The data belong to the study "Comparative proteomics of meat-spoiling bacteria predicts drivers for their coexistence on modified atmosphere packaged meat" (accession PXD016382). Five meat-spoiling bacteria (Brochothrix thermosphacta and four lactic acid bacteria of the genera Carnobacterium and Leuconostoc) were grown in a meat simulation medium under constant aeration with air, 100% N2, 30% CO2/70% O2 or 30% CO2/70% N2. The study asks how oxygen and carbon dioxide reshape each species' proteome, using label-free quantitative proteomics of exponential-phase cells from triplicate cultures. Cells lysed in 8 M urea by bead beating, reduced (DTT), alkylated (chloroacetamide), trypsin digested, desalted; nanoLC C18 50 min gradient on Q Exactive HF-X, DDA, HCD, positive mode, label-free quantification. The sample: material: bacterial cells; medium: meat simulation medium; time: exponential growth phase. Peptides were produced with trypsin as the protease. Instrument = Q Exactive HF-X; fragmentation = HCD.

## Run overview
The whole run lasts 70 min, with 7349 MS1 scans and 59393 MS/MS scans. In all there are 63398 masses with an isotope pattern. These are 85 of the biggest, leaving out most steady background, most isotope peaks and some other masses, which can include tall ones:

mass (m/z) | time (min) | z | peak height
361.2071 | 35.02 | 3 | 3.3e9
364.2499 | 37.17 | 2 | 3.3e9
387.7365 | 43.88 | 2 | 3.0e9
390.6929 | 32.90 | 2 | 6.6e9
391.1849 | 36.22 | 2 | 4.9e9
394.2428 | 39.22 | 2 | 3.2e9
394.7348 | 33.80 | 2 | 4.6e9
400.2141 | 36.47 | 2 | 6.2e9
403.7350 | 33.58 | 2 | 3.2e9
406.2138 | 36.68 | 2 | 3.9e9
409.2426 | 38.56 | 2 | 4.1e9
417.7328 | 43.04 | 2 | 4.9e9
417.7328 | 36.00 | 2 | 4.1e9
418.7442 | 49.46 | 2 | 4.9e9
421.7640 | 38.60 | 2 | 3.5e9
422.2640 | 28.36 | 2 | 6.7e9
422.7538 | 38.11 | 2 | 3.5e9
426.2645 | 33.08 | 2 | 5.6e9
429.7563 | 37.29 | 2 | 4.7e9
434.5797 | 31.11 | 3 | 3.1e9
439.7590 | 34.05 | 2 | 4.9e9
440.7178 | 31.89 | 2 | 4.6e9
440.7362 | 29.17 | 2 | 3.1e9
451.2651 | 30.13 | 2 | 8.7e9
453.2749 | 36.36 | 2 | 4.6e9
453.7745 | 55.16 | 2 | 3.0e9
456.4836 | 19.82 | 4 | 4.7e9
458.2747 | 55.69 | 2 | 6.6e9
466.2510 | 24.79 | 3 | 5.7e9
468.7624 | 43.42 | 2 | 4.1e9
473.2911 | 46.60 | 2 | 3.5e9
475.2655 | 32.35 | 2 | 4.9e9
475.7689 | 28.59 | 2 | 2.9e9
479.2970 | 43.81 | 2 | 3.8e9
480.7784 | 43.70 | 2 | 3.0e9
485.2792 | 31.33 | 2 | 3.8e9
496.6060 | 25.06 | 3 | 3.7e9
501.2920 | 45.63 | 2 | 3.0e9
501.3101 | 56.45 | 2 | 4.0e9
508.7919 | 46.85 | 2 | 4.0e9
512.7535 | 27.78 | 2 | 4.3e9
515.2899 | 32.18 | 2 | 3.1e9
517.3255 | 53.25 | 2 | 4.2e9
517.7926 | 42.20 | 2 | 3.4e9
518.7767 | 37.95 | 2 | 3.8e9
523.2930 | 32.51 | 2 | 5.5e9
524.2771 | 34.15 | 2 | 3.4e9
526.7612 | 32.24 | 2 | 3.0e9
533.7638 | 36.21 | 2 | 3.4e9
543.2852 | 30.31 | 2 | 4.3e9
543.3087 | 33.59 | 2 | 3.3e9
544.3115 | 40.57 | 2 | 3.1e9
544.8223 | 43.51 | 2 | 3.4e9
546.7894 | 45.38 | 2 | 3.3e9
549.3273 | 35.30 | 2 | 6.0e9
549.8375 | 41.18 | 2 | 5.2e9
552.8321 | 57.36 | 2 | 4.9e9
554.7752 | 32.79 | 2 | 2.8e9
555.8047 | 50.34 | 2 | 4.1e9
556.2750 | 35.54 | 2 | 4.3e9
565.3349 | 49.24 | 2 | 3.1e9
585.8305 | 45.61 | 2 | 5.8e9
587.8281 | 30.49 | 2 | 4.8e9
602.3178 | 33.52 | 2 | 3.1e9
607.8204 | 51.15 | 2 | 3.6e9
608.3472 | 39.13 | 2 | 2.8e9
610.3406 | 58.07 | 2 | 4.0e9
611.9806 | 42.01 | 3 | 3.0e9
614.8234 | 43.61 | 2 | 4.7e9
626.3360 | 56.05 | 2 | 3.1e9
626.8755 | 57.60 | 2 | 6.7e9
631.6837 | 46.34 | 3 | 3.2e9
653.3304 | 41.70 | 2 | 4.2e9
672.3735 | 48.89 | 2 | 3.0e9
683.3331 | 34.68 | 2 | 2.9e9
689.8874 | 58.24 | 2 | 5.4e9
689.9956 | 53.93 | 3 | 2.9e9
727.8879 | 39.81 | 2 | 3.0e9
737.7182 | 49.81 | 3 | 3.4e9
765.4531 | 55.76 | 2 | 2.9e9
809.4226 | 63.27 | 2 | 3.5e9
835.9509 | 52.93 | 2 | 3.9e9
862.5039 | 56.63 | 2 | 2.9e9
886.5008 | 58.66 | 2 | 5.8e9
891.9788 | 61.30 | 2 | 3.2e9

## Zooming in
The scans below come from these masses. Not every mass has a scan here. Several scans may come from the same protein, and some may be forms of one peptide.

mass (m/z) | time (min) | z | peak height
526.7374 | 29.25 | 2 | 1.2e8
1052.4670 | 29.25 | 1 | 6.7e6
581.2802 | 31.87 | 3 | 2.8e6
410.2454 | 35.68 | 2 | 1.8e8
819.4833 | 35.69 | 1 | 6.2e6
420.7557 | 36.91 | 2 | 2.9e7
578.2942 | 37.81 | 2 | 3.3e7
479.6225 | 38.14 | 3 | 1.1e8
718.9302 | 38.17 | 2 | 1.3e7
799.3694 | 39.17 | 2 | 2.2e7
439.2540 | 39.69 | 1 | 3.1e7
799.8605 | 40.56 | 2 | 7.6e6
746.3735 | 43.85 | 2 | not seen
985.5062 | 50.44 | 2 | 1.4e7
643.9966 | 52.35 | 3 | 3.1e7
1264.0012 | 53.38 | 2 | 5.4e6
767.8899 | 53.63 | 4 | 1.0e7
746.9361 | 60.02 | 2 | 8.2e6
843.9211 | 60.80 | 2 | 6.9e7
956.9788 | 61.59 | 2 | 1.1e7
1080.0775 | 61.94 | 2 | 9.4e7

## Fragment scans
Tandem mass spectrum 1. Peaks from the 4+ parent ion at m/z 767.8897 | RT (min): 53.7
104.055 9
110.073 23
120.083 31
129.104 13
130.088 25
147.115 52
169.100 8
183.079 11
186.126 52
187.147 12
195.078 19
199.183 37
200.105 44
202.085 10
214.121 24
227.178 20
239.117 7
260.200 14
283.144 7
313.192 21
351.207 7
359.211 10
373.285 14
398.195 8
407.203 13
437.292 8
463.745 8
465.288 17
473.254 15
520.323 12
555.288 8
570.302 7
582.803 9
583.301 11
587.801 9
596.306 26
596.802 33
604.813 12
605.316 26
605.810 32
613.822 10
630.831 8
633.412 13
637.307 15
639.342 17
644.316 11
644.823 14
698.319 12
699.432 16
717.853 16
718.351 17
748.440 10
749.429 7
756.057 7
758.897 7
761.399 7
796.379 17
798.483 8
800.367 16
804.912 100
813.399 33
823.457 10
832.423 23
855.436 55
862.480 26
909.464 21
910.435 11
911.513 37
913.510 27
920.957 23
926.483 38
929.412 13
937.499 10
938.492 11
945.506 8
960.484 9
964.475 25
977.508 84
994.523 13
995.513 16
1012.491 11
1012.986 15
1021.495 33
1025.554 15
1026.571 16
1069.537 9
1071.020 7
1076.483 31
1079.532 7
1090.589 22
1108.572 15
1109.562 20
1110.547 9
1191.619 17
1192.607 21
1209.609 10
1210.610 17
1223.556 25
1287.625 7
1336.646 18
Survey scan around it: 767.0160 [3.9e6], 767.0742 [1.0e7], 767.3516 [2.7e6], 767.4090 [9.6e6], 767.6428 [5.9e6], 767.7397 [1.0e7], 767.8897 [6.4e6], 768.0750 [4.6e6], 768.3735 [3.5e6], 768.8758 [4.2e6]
Ions assigned: 104.055: immonium M; 110.073: immonium H; 120.083: immonium F; 359.211: y3; 398.195: b7-H2O++; 407.203: b7++; 463.745: b8++; 473.254: y4; 570.302: b10++; 604.813: b11-H2O++; 605.316: b11-H2O++ M+1; 613.822: b11++; 698.319: internal-PAERED; 796.379: b7-NH3; 804.912: y14++; 813.399: b7; 855.436: y15++; 909.464: b8-NH3; 911.513: y8; 920.957: y16++; 926.483: b8; 964.475: y17++; 1012.491: b18-NH3++; 1012.986: y18-NH3++; 1021.495: y18++; 1025.554: b9; 1071.020: y19++; 1209.609: b11-NH3; 1210.610: b11-NH3 M+1
Hits: {"QFSHLEAIVNSMTPAEREDPDLINPSR with an M+2 precursor": "90%"}
Source protein: Signal recognition particle protein (ffh, A0ABM9V2M5)

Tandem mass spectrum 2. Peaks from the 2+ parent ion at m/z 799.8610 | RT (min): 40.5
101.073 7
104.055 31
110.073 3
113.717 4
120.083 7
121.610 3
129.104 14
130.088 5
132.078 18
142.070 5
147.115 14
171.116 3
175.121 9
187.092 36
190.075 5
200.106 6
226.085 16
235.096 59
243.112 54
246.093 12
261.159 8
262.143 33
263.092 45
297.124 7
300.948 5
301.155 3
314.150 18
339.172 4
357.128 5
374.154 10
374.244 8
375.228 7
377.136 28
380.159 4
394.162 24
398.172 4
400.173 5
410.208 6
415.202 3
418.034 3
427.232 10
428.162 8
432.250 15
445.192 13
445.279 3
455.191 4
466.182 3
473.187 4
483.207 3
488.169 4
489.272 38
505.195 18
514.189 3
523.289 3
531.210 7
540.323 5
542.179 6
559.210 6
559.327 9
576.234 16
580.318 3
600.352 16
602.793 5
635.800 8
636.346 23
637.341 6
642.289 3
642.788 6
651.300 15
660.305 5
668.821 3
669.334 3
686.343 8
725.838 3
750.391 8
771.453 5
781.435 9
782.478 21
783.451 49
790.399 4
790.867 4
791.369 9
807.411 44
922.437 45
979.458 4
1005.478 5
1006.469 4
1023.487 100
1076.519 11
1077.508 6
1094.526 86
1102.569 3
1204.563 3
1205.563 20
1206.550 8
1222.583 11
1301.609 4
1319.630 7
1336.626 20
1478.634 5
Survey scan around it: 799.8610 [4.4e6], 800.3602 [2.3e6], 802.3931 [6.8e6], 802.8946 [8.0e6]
Ions assigned: 101.073: immonium Q; 104.055: immonium M; 120.083: immonium F; 129.104: y1-H2O; 130.088: y1-NH3; 147.115: y1; 171.116: internal-GI; 200.106: internal-QA; 235.096: a2; 243.112: internal-NQ; 246.093: internal-MN; 262.143: y2; 263.092: b2; 301.155: internal-QAT; 314.150: internal-NQA; 374.154: internal-MNQ; 375.228: y3; 377.136: b3; 415.202: internal-NQAT; 432.250: y4; 445.192: internal-MNQA; 488.169: b4-NH3; 489.272: y5; 505.195: b4; 559.210: b5-NH3; 576.234: b5; 602.793: y12-H2O++; 636.346: y6; 660.305: y13-NH3++; 668.821: y13++; 750.391: y7; 807.411: y8; 922.437: y9; 1005.478: y10-H2O; 1006.469: y10-NH3; 1023.487: y10; 1076.519: y11-H2O; 1077.508: y11-NH3; 1094.526: y11; 1205.563: y12-NH3; 1222.583: y12; 1336.626: y13
Hits: {"MMNQATN(+0.98)GNFGGIDK": "99%"}
Source protein: Signal recognition particle protein (ffh, A0ABM9V2M5)

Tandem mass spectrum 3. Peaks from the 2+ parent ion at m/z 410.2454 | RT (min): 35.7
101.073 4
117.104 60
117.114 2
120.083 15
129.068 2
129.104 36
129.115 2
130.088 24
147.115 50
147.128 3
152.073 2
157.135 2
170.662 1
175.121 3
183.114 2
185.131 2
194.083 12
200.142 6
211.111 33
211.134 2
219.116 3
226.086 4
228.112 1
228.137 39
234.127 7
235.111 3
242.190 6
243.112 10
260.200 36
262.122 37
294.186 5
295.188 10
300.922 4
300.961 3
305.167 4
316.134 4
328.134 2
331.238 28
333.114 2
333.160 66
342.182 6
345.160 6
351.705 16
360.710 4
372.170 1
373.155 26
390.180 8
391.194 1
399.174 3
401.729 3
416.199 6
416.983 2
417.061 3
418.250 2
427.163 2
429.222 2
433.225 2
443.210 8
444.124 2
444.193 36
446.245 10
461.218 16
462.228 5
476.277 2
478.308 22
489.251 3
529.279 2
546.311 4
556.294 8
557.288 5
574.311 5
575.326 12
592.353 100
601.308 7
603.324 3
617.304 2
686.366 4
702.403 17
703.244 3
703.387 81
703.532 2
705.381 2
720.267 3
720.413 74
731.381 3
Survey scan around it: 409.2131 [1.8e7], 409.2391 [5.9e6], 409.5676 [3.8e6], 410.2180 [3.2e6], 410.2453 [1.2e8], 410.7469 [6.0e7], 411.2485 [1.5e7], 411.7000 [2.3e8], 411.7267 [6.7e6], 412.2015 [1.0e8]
Ions assigned: 101.073: immonium Q; 120.083: immonium F; 129.104: y1-H2O; 130.088: y1-NH3; 147.115: y1; 157.135: internal-AI-CO; 185.131: internal-AI; 200.142: a2; 211.111: b2-NH3; 219.116: internal-FA; 228.137: b2; 234.127: internal-NF-CO; 242.190: y2-H2O; 243.112: internal-QN; 260.200: y2; 262.122: internal-NF; 331.238: y3; 333.160: internal-NFA; 342.182: b3; 360.710: y6++; 390.180: internal-QNF; 401.729: precursor-NH3++; 446.245: internal-NFAI; 461.218: internal-QNFA; 478.308: y4; 489.251: b4; 575.326: y5-NH3; 592.353: y5; 703.387: y6-NH3; 720.413: y6
Hits: {"VQNFAIK": "99%"}
Source protein: Signal recognition particle protein (ffh, A0ABM9V2M5)

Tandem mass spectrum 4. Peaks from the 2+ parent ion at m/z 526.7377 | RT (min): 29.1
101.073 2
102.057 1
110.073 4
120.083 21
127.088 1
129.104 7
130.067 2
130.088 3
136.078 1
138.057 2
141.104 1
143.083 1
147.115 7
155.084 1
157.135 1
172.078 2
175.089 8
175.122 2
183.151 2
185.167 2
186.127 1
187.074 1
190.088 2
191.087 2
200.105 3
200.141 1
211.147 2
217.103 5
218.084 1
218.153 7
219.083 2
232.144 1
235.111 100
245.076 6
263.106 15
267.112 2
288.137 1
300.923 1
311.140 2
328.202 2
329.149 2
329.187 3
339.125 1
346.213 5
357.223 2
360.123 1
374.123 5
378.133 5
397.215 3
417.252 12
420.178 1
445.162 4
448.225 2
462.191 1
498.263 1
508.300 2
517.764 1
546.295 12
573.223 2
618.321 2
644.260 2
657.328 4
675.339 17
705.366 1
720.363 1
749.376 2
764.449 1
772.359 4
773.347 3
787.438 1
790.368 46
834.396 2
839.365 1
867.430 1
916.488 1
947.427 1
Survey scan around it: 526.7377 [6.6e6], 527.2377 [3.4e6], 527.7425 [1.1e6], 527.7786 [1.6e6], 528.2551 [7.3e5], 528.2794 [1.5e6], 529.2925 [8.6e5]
Ions assigned: 101.073: immonium Q; 102.057: immonium E; 120.083: immonium F; 129.104: y1-H2O; 130.088: y1-NH3; 147.115: y1; 200.105: internal-AQ; 200.141: y2-H2O; 218.153: y2; 235.111: a2; 263.106: b2; 311.140: internal-EAQ-H2O; 328.202: y3-H2O; 329.149: internal-EAQ; 329.187: y3-NH3; 346.213: y3; 360.123: b3-H2O; 374.123: internal-DEE; 378.133: b3; 417.252: y4; 445.162: internal-DEEA; 546.295: y5; 657.328: y6-H2O; 675.339: y6; 772.359: y7-H2O; 773.347: y7-NH3; 790.368: y7
Hits: {"DFDEEAQAK": "99%"}
Source protein: Signal recognition particle protein (ffh, A0ABM9V2M5)

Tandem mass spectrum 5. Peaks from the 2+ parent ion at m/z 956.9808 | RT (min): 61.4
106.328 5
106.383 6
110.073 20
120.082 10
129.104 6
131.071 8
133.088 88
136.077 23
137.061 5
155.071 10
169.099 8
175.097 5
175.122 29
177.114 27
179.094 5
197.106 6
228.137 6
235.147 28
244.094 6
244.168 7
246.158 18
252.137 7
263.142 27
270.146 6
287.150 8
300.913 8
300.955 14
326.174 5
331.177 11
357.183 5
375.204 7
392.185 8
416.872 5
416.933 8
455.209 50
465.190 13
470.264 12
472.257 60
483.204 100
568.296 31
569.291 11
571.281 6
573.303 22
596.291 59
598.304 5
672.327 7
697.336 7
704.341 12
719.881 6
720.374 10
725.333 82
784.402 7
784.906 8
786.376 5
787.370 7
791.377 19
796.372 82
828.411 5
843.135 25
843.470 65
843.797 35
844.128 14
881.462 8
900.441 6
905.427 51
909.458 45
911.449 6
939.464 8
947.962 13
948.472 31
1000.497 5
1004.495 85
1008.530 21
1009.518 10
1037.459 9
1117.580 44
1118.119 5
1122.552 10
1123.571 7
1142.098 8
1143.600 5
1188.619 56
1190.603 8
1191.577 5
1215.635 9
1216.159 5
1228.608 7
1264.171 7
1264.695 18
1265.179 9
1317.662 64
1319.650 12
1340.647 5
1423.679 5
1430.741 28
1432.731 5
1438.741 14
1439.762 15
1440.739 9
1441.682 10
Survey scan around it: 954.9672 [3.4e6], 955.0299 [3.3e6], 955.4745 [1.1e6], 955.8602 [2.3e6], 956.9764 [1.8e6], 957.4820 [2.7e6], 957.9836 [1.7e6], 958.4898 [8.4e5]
Ions assigned: 110.073: immonium H; 120.082: immonium F; 169.099: internal-PA; 175.122: y1; 252.137: internal-TPA-H2O; 270.146: internal-TPA; 375.204: y3; 455.209: a4; 465.190: b4-H2O; 472.257: y4; 483.204: b4; 568.296: a5; 573.303: y5; 596.291: b5; 697.336: a6; 704.341: y6; 725.333: b6; 784.402: y14++; 784.906: y14++ M+1; 791.377: y7; 796.372: b7; 881.462: a8; 905.427: y8; 909.458: b8; 947.962: precursor-H2O++; 948.472: precursor-NH3++; 1004.495: y9; 1008.530: b9; 1117.580: y10; 1188.619: y11; 1191.577: b11-H2O; 1317.662: y12; 1340.647: b12; 1423.679: b13-H2O; 1430.741: y13; 1441.682: b13
Hits: {"(-17.03)-QFSHLEAIVNSMTPAER": "99%"}
Source protein: Signal recognition particle protein (ffh, A0ABM9V2M5)

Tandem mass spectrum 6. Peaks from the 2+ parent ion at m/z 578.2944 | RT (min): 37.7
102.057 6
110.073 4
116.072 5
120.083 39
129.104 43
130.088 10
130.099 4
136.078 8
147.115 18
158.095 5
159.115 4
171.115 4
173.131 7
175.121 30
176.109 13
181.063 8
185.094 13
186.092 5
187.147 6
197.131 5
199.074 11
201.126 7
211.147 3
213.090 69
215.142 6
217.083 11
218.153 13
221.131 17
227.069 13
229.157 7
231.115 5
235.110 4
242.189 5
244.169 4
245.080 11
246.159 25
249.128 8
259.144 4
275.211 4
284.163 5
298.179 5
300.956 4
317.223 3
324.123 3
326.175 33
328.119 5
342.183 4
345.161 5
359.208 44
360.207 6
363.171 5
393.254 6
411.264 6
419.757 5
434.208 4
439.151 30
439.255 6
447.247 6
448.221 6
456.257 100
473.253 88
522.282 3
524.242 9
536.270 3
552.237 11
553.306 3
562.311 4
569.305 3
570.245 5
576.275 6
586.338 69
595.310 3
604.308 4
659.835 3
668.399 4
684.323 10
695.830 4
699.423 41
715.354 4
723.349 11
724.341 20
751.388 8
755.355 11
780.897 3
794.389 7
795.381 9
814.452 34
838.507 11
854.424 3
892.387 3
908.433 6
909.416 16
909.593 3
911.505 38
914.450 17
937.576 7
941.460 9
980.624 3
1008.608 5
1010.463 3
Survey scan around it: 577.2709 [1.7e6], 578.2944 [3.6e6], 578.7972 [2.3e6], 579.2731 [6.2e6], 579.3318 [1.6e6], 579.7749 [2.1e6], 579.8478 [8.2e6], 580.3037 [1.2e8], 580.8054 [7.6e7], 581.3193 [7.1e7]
Ions assigned: 102.057: a1; 158.095: y1-NH3; 175.121: y1; 185.094: internal-PS; 213.090: internal-DP; 217.083: a2; 227.069: b2-H2O; 245.080: b2; 324.123: b3-H2O; 326.175: internal-PDL; 328.119: internal-DPD; 342.183: y3-NH3; 359.208: y3; 439.151: b4-H2O; 447.247: y8-H2O++; 456.257: y8++; 473.253: y4; 552.237: b5-H2O; 553.306: internal-PDLIN; 569.305: y5-NH3; 570.245: b5; 586.338: y5; 699.423: y6; 814.452: y7; 911.505: y8
Hits: {"EDPDLINPSR": "99%"}
Source protein: Signal recognition particle protein (ffh, A0ABM9V2M5)
Another precursor seems to contribute: VLRPAMVAVAK (2+, m/z 577.87): 147.115: y1; 218.153: y2; 317.223: y3; 668.399: b6; 838.507: b8; 937.576: b9; 1008.608: b10

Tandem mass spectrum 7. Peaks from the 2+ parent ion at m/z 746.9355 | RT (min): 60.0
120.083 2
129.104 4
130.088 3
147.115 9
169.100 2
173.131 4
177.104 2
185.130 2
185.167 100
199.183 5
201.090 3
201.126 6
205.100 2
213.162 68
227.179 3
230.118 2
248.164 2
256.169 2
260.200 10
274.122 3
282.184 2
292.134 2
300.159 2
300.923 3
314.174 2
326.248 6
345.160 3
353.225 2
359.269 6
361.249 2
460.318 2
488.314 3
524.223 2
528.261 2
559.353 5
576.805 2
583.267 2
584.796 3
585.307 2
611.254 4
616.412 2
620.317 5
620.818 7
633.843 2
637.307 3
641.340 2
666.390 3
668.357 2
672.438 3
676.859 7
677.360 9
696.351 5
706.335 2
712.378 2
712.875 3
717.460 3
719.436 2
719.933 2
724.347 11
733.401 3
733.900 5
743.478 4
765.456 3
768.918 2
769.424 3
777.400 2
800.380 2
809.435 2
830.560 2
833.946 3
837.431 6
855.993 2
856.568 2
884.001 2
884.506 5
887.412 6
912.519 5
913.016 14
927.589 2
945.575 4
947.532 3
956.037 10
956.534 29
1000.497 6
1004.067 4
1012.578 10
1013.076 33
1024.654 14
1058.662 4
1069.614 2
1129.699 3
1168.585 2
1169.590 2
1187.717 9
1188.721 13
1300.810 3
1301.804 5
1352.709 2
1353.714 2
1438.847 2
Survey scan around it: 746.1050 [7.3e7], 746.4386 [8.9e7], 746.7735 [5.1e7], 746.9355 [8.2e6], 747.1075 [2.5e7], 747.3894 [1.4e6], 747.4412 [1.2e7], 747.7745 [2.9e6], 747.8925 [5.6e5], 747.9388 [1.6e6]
Ions assigned: 120.083: immonium F; 129.104: y1-H2O; 130.088: y1-NH3; 147.115: y1; 177.104: a2; 205.100: b2; 248.164: y2; 274.122: b3-H2O; 292.134: b3; 345.160: b4-H2O; 361.249: y3; 460.318: y4; 616.412: y6; 717.460: y7; 945.575: y9; 1058.662: y10; 1129.699: y11
Hits: {"GFSAALDLTGVVLTK with an M+1 precursor": "90%"}
Source protein: Signal recognition particle protein (ffh, A0ABM9V2M5)

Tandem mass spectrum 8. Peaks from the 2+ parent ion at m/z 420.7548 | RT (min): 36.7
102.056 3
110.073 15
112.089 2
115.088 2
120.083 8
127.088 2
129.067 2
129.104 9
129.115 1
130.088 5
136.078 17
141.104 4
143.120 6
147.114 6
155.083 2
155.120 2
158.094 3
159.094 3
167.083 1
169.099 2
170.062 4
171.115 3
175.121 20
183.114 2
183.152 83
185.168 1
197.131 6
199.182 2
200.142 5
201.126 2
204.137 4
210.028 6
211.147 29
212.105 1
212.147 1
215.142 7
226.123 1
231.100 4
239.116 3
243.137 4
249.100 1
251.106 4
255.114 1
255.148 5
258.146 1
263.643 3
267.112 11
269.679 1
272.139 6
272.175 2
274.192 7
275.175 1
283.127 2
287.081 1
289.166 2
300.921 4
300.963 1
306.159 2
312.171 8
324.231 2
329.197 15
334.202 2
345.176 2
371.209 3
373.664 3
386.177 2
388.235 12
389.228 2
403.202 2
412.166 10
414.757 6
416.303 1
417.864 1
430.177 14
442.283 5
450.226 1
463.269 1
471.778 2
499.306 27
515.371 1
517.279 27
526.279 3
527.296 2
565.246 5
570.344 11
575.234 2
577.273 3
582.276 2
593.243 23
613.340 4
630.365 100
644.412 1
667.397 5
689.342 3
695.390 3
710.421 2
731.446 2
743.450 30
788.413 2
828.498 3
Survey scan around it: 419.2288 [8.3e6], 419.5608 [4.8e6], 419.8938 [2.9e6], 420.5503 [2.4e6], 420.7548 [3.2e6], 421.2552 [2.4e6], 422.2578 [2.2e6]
Ions assigned: 102.056: immonium E; 112.089: immonium R-NH3; 129.115: immonium R; 158.094: y1-NH3; 175.121: y1; 183.152: a2; 211.147: b2; 215.142: internal-IE-CO; 243.137: internal-IE; 272.139: y2-NH3; 289.166: y2; 324.231: b3; 371.209: y3-NH3; 388.235: y3; 517.279: y4; 613.340: y5-NH3; 630.365: y5; 743.450: y6
Hits: {"PIIEVNR": "99%"}
Source protein: Signal recognition particle protein (ffh, A0ABM9V2M5)

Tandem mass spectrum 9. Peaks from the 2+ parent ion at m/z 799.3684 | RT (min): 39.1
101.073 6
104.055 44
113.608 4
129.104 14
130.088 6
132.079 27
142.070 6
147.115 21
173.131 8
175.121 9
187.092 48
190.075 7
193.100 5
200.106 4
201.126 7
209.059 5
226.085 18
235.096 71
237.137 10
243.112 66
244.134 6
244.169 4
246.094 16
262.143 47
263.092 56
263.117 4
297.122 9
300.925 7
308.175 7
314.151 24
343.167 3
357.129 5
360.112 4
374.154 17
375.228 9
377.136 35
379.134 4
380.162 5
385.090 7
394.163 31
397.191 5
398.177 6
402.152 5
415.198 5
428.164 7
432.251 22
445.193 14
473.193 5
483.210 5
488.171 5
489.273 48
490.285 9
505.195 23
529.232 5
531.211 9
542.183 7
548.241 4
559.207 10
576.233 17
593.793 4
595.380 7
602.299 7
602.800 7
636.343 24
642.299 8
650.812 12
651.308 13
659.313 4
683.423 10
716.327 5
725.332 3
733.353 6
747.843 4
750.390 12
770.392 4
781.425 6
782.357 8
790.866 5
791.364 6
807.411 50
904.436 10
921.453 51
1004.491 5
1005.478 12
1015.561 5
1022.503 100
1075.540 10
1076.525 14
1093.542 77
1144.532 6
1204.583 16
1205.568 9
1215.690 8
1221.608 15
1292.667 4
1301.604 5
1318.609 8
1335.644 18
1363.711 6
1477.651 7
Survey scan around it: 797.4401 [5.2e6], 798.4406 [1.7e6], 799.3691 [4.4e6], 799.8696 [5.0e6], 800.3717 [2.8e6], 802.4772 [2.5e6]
Compared with scan 2, this peptide measures about 0.99 Da lighter. Shared peaks include scan 2's y1, y2, y3, y4, y5, y6, y7 and y8. Shifted by that mass: scan 2's y9 to 921.453, y10 to 1022.503, y11 to 1093.542, y12 to 1221.608, y13 to 1335.644.
Ions assigned: 101.073: immonium Q; 104.055: immonium M; 129.104: y1-H2O; 130.088: y1-NH3; 147.115: y1; 200.106: internal-QA; 235.096: a2; 243.112: internal-NQ; 244.134: y2-H2O; 246.094: internal-MN; 262.143: y2; 263.092: b2; 314.151: internal-NQA; 343.167: internal-GGID; 360.112: b3-NH3; 374.154: internal-MNQ; 375.228: y3; 377.136: b3; 415.198: internal-NQAT; 432.251: y4; 445.193: internal-MNQA; 488.171: b4-NH3; 489.273: y5; 505.195: b4; 548.241: a5; 559.207: b5-NH3; 576.233: b5; 602.299: y12-H2O++; 602.800: y12-H2O++ M+1; 636.343: y6; 725.332: y14-NH3++; 750.390: y7; 807.411: y8; 904.436: y9-NH3; 921.453: y9; 1004.491: y10-H2O; 1005.478: y10-NH3; 1022.503: y10; 1075.540: y11-H2O; 1093.542: y11; 1204.583: y12-NH3; 1221.608: y12; 1318.609: y13-NH3; 1335.644: y13
Hits: {"MMNQATNGNFGGIDK": "99%"}
Source protein: Signal recognition particle protein (ffh, A0ABM9V2M5)

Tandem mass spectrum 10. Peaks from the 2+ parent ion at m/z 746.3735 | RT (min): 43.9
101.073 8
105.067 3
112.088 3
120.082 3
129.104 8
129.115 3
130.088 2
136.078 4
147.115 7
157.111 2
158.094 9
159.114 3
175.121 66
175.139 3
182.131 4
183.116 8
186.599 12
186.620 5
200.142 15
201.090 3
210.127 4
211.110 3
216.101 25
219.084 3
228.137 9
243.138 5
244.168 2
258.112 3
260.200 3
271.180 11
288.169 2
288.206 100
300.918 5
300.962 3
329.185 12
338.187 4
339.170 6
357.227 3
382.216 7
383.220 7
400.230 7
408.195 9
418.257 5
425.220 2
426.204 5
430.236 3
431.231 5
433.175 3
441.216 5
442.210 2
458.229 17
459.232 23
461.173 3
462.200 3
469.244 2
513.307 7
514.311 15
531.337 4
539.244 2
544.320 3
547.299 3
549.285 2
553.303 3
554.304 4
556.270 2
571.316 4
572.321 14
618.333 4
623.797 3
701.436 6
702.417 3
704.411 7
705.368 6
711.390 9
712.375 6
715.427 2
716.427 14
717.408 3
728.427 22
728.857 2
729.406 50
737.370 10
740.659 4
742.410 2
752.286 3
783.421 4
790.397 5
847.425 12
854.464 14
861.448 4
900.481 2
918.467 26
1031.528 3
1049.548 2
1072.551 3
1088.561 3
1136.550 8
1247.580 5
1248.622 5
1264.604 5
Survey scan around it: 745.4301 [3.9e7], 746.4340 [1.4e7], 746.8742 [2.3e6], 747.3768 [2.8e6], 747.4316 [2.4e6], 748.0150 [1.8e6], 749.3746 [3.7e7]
Ions assigned: 101.073: a1; 129.104: y1-H2O; 130.088: y1-NH3; 147.115: y1; 200.142: a2; 210.127: b2-H2O; 211.110: b2-NH3; 228.137: b2; 260.200: y2; 338.187: b3-H2O; 339.170: b3-NH3; 425.220: b4-H2O; 426.204: b4-NH3; 431.231: y7++; 623.797: y11-H2O++; 737.370: precursor-H2O++; 861.448: y7; 918.467: y8; 1072.551: y10-CH4SO; 1136.550: y10; 1247.580: y11-NH3; 1264.604: y11
Hits: {"QVQSMGPM(+15.99)EDLLK": "99%"}
Source protein: Signal recognition particle protein (ffh, A0ABM9V2M5)

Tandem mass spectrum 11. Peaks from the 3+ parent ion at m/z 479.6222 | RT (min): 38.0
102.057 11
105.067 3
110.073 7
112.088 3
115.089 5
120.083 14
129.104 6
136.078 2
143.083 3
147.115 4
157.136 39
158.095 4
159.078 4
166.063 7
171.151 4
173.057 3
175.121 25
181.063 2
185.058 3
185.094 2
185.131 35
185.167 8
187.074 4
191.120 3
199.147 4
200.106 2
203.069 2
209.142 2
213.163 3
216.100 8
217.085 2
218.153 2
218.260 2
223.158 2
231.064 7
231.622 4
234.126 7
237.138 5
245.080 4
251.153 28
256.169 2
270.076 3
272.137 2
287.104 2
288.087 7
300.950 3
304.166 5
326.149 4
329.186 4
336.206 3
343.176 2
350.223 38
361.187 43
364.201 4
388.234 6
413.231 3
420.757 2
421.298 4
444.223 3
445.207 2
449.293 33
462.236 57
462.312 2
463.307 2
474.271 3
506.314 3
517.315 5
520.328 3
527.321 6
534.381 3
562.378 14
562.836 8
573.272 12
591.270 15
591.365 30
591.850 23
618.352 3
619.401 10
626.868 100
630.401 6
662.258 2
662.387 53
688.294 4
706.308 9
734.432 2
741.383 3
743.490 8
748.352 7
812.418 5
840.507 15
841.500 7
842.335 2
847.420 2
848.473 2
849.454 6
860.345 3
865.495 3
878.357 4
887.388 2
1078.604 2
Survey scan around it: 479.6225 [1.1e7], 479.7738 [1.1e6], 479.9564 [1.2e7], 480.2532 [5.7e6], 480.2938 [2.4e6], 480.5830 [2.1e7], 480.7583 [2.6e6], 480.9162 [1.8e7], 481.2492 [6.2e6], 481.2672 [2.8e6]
Ions assigned: 102.057: immonium E; 112.088: immonium R-NH3; 157.136: a2; 158.095: y1-NH3; 175.121: y1; 185.131: b2; 200.106: internal-AAG; 256.169: b3; 272.137: y2-NH3; 388.234: y3; 420.757: y7++; 527.321: y9++; 562.836: y10++; 618.352: y12-NH3++; 626.868: y12++; 662.387: y13++; 840.507: y7
Hits: {"LAAGAGRPIIEVNR": "99%"}
Source protein: Signal recognition particle protein (ffh, A0ABM9V2M5)
Another precursor seems to contribute: IHVVLGNDETGER (3+, m/z 480.25): 251.153: b2; 304.166: y2; 350.223: b3; 361.187: y3; 449.293: b4; 462.236: y4; 562.378: b5; 619.401: b6; 706.308: y6; 848.473: b8

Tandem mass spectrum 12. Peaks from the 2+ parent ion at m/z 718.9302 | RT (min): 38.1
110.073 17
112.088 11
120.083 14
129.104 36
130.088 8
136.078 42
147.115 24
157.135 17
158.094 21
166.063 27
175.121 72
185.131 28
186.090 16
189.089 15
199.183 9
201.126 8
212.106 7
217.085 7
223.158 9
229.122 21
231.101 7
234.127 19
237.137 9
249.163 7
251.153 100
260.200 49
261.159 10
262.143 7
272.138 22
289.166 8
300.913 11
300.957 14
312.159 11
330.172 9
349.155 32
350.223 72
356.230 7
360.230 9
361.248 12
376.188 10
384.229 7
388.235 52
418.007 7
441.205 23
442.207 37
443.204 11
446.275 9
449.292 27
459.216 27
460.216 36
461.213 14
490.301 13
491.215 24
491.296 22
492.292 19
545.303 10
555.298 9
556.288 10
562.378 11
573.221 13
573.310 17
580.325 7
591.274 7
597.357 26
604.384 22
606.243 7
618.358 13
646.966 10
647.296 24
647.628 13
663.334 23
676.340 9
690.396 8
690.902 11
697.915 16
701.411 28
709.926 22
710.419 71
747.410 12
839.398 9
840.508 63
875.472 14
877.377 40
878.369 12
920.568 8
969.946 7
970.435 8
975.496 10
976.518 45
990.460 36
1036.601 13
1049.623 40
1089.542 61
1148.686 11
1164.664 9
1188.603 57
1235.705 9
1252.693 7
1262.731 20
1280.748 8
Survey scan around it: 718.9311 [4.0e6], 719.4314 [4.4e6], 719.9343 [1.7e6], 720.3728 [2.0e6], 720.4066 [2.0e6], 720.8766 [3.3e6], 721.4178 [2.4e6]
The same neutral mass as scan 11, in a different charge state and at about the same time. Shared peaks include scan 11's b2, y1, y3 and y7.
Ions assigned: 112.088: immonium R-NH3; 157.135: a2; 158.094: y1-NH3; 175.121: y1; 185.131: b2; 186.090: internal-GAG; 272.138: y2-NH3; 289.166: y2; 384.229: b5; 388.235: y3; 490.301: y8-NH3++; 580.325: b7-NH3; 597.357: b7; 618.358: y12-NH3++; 709.926: precursor-H2O++; 710.419: precursor-NH3++; 840.508: y7; 920.568: b10; 1036.601: y9-NH3; 1049.623: b11; 1148.686: b12; 1164.664: y11-NH3; 1235.705: y12-NH3; 1262.731: b13
Hits: {"LAAGAGRPIIEVNR": "99%"}
Source protein: Signal recognition particle protein (ffh, A0ABM9V2M5)
Another precursor seems to contribute: IHVVLGNDETGER (2+, m/z 719.88): 251.153: b2; 350.223: b3; 449.292: b4; 562.378: b5; 877.377: y8; 990.460: y9; 1188.603: y11

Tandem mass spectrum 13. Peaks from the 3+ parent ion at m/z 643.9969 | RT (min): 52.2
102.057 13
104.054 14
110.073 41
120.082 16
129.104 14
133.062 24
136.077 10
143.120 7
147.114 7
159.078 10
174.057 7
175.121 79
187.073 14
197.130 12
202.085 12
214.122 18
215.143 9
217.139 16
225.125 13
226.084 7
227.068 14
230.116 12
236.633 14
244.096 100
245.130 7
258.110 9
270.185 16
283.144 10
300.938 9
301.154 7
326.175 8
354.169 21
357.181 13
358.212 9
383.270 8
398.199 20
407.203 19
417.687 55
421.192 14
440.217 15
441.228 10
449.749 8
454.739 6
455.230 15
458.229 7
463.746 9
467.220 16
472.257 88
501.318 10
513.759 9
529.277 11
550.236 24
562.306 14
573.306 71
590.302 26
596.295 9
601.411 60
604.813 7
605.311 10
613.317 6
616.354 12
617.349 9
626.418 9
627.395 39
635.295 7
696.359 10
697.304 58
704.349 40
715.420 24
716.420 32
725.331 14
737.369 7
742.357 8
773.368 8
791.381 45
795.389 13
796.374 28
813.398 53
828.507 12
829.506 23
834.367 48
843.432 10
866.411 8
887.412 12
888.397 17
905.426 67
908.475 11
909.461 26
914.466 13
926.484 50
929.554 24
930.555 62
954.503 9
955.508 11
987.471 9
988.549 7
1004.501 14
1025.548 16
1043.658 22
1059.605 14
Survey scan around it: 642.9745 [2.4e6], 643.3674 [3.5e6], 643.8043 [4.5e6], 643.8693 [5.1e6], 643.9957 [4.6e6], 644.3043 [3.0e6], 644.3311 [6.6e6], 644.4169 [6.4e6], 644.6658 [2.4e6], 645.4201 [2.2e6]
Relative to scan 5, this peptide measures about 17.02 Da heavier. Shared peaks include scan 5's y1, y4, y5, y6, y7, y8 and y9. Moved by the same mass: that scan's b5 to 613.317, b6 to 742.357, b7 to 813.398, b8 to 926.484, b9 to 1025.548.
Ions assigned: 102.057: immonium E; 104.054: immonium M; 110.073: immonium H; 120.082: immonium F; 175.121: y1; 202.085: internal-NS; 214.122: internal-VN; 236.633: y4++; 283.144: internal-VNS-H2O; 301.154: internal-VNS; 398.199: b7-H2O++; 407.203: b7++; 454.739: b8-H2O++; 455.230: y4-NH3; 463.746: b8++; 472.257: y4; 573.306: y5; 596.295: b5-NH3; 604.813: b11-H2O++; 605.311: b11-NH3++; 613.317: b5; 704.349: y6; 725.331: b6-NH3; 742.357: b6; 773.368: y7-H2O; 791.381: y7; 795.389: b7-H2O; 796.374: b7-NH3; 813.398: b7; 887.412: y8-H2O; 888.397: y8-NH3; 905.426: y8; 908.475: b8-H2O; 909.461: b8-NH3; 926.484: b8; 987.471: y9-NH3; 1004.501: y9; 1025.548: b9
Hits: {"QFSHLEAIVNSMTPAER": "99%"}
Source protein: Signal recognition particle protein (ffh, A0ABM9V2M5)

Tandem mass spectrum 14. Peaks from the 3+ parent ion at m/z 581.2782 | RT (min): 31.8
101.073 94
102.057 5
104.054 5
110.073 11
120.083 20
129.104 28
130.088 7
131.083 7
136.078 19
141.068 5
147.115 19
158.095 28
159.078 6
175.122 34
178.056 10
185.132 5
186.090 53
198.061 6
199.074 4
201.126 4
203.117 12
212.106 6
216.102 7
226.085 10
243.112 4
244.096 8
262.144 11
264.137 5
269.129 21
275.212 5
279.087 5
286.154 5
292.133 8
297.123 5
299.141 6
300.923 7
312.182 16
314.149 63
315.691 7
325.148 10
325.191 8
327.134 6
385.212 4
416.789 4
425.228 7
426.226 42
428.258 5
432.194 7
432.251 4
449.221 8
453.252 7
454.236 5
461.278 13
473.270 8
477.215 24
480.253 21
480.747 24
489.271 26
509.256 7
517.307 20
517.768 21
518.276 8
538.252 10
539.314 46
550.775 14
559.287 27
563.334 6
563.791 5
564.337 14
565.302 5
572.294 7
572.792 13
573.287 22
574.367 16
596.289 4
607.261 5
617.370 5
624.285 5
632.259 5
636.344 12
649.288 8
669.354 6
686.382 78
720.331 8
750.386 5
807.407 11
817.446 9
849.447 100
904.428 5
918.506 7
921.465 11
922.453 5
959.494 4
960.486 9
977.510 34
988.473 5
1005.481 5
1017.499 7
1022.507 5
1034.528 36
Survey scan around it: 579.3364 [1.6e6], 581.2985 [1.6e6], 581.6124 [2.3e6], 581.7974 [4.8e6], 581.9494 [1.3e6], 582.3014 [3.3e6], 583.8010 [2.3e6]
Relative to scan 9, the neutral mass is about 144.09 Da heavier. Recurring here: that scan's y2, y4, y5, y6, y7, y8, y9 and y10. Shifted by that mass: scan 9's b4 to 649.288 (b5 here), b5 to 720.331 (b6 here).
Ions assigned: 101.073: immonium Q; 104.054: immonium M; 120.083: immonium F; 129.104: y1-H2O; 130.088: y1-NH3; 147.115: y1; 262.144: y2; 325.148: b5++; 432.251: y4; 489.271: y5; 632.259: b5-NH3; 636.344: y6; 649.288: b5; 720.331: b6; 750.386: y7; 807.407: y8; 904.428: y9-NH3; 921.465: y9; 1005.481: y10-NH3; 1022.507: y10
Hits: {"KMM(+15.99)NQATNGNFGGIDK": "60%", "KM(+15.99)MNQATNGNFGGIDK": "30%"}
The peaks do not settle the modification site.
Source protein: Signal recognition particle protein (ffh, A0ABM9V2M5)

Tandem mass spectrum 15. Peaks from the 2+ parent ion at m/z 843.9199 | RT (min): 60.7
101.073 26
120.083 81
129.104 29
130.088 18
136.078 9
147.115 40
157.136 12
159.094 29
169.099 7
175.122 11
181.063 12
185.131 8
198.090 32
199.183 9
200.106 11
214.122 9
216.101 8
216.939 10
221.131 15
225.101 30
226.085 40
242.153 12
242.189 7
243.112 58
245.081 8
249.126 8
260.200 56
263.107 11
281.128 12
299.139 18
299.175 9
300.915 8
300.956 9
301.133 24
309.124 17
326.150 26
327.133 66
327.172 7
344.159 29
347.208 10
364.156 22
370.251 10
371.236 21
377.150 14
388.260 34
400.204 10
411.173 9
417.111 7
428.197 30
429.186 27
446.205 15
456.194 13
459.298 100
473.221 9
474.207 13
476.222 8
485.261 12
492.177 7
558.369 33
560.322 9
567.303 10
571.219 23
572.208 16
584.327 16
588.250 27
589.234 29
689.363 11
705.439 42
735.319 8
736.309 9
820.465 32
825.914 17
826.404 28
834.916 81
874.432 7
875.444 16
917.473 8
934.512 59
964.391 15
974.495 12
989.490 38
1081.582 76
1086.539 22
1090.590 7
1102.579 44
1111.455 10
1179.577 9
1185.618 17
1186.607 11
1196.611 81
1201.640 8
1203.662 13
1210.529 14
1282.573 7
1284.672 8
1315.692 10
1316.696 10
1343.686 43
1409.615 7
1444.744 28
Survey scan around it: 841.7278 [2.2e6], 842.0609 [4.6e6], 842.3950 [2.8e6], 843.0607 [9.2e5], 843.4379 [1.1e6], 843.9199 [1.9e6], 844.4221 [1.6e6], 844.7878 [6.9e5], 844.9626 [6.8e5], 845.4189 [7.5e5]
Ions assigned: 101.073: a1; 120.083: immonium F; 129.104: y1-H2O; 130.088: y1-NH3; 147.115: y1; 198.090: internal-NT-H2O; 200.106: internal-AQ; 216.101: internal-NT; 221.131: internal-TF-CO; 225.101: b2-H2O; 226.085: b2-NH3; 242.153: internal-QL; 242.189: y2-H2O; 243.112: b2; 249.126: internal-TF; 260.200: y2; 263.107: internal-FD; 299.175: internal-VAQ; 326.150: b3-H2O; 327.133: b3-NH3; 344.159: b3; 364.156: internal-TFD; 370.251: y3-H2O; 371.236: y3-NH3; 377.150: internal-DFN; 388.260: y3; 459.298: y4; 473.221: b4-H2O; 474.207: b4-NH3; 476.222: internal-NDFV; 492.177: internal-DFND; 558.369: y5; 588.250: b5-H2O; 589.234: b5-NH3; 705.439: y6; 735.319: b6-H2O; 736.309: b6-NH3; 820.465: y7; 834.916: precursor-H2O++; 934.512: y8; 964.391: b8-H2O; 1081.582: y9; 1111.455: b9-H2O; 1179.577: y10-NH3; 1196.611: y10; 1210.529: b10-H2O; 1343.686: y11
Hits: {"QNTFDFNDFVAQLK": "99%"}
Source protein: Signal recognition particle protein (ffh, A0ABM9V2M5)

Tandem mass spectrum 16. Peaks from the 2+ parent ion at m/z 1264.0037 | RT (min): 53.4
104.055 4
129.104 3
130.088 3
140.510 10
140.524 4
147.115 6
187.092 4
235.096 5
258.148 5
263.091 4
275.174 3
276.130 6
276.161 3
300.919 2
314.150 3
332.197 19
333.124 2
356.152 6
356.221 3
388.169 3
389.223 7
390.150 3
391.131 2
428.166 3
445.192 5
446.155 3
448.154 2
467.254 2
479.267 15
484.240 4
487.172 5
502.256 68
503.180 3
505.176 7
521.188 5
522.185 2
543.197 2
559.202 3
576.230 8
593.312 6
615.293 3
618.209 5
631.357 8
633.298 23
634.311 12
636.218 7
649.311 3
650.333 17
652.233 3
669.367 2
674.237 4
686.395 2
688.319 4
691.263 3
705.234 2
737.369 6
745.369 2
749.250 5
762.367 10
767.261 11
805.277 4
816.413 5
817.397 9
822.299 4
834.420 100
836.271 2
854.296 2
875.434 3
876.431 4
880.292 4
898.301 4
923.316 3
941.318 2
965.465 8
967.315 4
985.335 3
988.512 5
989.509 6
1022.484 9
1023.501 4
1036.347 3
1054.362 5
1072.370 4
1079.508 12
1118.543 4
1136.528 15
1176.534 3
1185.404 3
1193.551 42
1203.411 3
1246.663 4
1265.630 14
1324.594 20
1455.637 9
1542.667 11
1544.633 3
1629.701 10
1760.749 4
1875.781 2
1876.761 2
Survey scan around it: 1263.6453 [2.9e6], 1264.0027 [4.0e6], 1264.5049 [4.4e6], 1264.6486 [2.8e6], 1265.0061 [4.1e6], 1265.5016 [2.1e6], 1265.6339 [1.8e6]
Ions assigned: 104.055: immonium M; 129.104: y1-H2O; 130.088: y1-NH3; 147.115: y1; 235.096: a2; 258.148: y2-NH3; 263.091: b2; 275.174: y2; 332.197: y3; 333.124: internal-MGGS; 391.131: internal-SGMD; 446.155: b5-H2O; 479.267: y4; 503.180: b6-H2O; 521.188: b6; 593.312: y5; 650.333: y6; 652.233: b7; 737.369: y7; 749.250: b8-H2O; 767.261: b8; 816.413: y8-H2O; 817.397: y8-NH3; 834.420: y8; 880.292: b9-H2O; 898.301: b9; 965.465: y9; 985.335: b10; 1022.484: y10; 1054.362: b11-H2O; 1072.370: b11; 1079.508: y11; 1136.528: y12; 1176.534: y13-NH3; 1185.404: b12-H2O; 1193.551: y13; 1203.411: b12; 1324.594: y14; 1455.637: y15; 1542.667: y16; 1629.701: y17; 1760.749: y18; 1875.781: y19
Hits: {"MMGGSGMDMSSMMGGGGMPSGNFGQK": "99%"}
Source protein: Signal recognition particle protein (ffh, A0ABM9V2M5)

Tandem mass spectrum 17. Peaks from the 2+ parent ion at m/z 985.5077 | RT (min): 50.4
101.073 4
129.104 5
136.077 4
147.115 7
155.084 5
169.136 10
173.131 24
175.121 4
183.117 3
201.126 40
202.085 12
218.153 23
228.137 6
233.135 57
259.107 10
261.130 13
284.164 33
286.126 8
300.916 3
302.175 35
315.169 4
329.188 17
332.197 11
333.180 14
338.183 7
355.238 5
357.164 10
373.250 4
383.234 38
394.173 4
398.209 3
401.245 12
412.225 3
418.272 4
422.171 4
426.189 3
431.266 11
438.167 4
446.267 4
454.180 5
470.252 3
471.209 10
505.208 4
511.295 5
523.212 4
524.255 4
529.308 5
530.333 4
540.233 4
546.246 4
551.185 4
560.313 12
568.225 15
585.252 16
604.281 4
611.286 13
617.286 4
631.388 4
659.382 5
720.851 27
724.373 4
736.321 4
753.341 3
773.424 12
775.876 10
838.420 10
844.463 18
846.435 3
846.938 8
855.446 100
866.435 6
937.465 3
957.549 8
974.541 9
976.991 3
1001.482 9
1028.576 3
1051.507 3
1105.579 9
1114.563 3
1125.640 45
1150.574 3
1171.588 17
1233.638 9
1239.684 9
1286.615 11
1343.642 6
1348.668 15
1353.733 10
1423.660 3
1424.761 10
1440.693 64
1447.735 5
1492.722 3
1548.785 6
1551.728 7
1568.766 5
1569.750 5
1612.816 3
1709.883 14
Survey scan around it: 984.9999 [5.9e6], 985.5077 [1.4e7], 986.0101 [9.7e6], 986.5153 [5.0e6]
Ions assigned: 129.104: y1-H2O; 147.115: y1; 201.126: y2-NH3; 218.153: y2; 233.135: a2; 261.130: b2; 286.126: internal-PGM; 315.169: y3-H2O; 333.180: y3; 357.164: internal-PGMA; 446.267: y4; 471.209: internal-PGMAN; 546.246: b5; 560.313: y5; 585.252: internal-PGMANN; 617.286: b6; 659.382: y6; 773.424: y7; 844.463: y8; 846.435: y17-H2O++; 846.938: y17-NH3++; 855.446: y17++; 957.549: y9; 976.991: precursor-NH3++; 1125.640: y11; 1239.684: y12; 1353.733: y13; 1424.761: y14; 1709.883: y17
Hits: {"M(+15.99)IPGMANNPALANVNIDAK": "99%"}
Source protein: Signal recognition particle protein (ffh, A0ABM9V2M5)

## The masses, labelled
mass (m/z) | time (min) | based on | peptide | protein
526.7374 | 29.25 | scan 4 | DFDEEAQAK | ffh
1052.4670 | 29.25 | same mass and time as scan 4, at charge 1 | DFDEEAQAK | ffh
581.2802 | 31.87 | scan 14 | KMM(+15.99)NQATNGNFGGIDK (site uncertain) | ffh
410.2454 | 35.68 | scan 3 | VQNFAIK | ffh
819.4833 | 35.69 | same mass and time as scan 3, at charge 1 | VQNFAIK | ffh
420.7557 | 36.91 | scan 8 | PIIEVNR | ffh
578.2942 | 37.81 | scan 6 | EDPDLINPSR | ffh
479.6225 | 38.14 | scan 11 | LAAGAGRPIIEVNR | ffh
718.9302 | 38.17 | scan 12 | LAAGAGRPIIEVNR | ffh
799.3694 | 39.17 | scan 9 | MMNQATNGNFGGIDK | ffh
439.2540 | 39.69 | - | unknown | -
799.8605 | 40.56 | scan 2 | MMNQATN(+0.98)GNFGGIDK | ffh
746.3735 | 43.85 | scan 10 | QVQSMGPM(+15.99)EDLLK | ffh
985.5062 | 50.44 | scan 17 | M(+15.99)IPGMANNPALANVNIDAK | ffh
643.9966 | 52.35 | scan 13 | QFSHLEAIVNSMTPAER | ffh
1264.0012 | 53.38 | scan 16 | MMGGSGMDMSSMMGGGGMPSGNFGQK | ffh
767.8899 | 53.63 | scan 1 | QFSHLEAIVNSMTPAEREDPDLINPSR with an M+2 precursor | ffh
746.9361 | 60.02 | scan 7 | GFSAALDLTGVVLTK with an M+1 precursor | ffh
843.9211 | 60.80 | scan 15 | QNTFDFNDFVAQLK | ffh
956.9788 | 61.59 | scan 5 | (-17.03)-QFSHLEAIVNSMTPAER | ffh
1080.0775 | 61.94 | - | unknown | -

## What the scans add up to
- Scans 1, 2, 3, 4, 5, 6, 7, 8, 9, 10, 11, 12, 13, 14, 15, 16 and 17: 14 peptides of Signal recognition particle protein (ffh, A0ABM9V2M5). These scans cover residues 236-250, 311-319, 326-398, 402-415 and 425-473 of its 489 residues.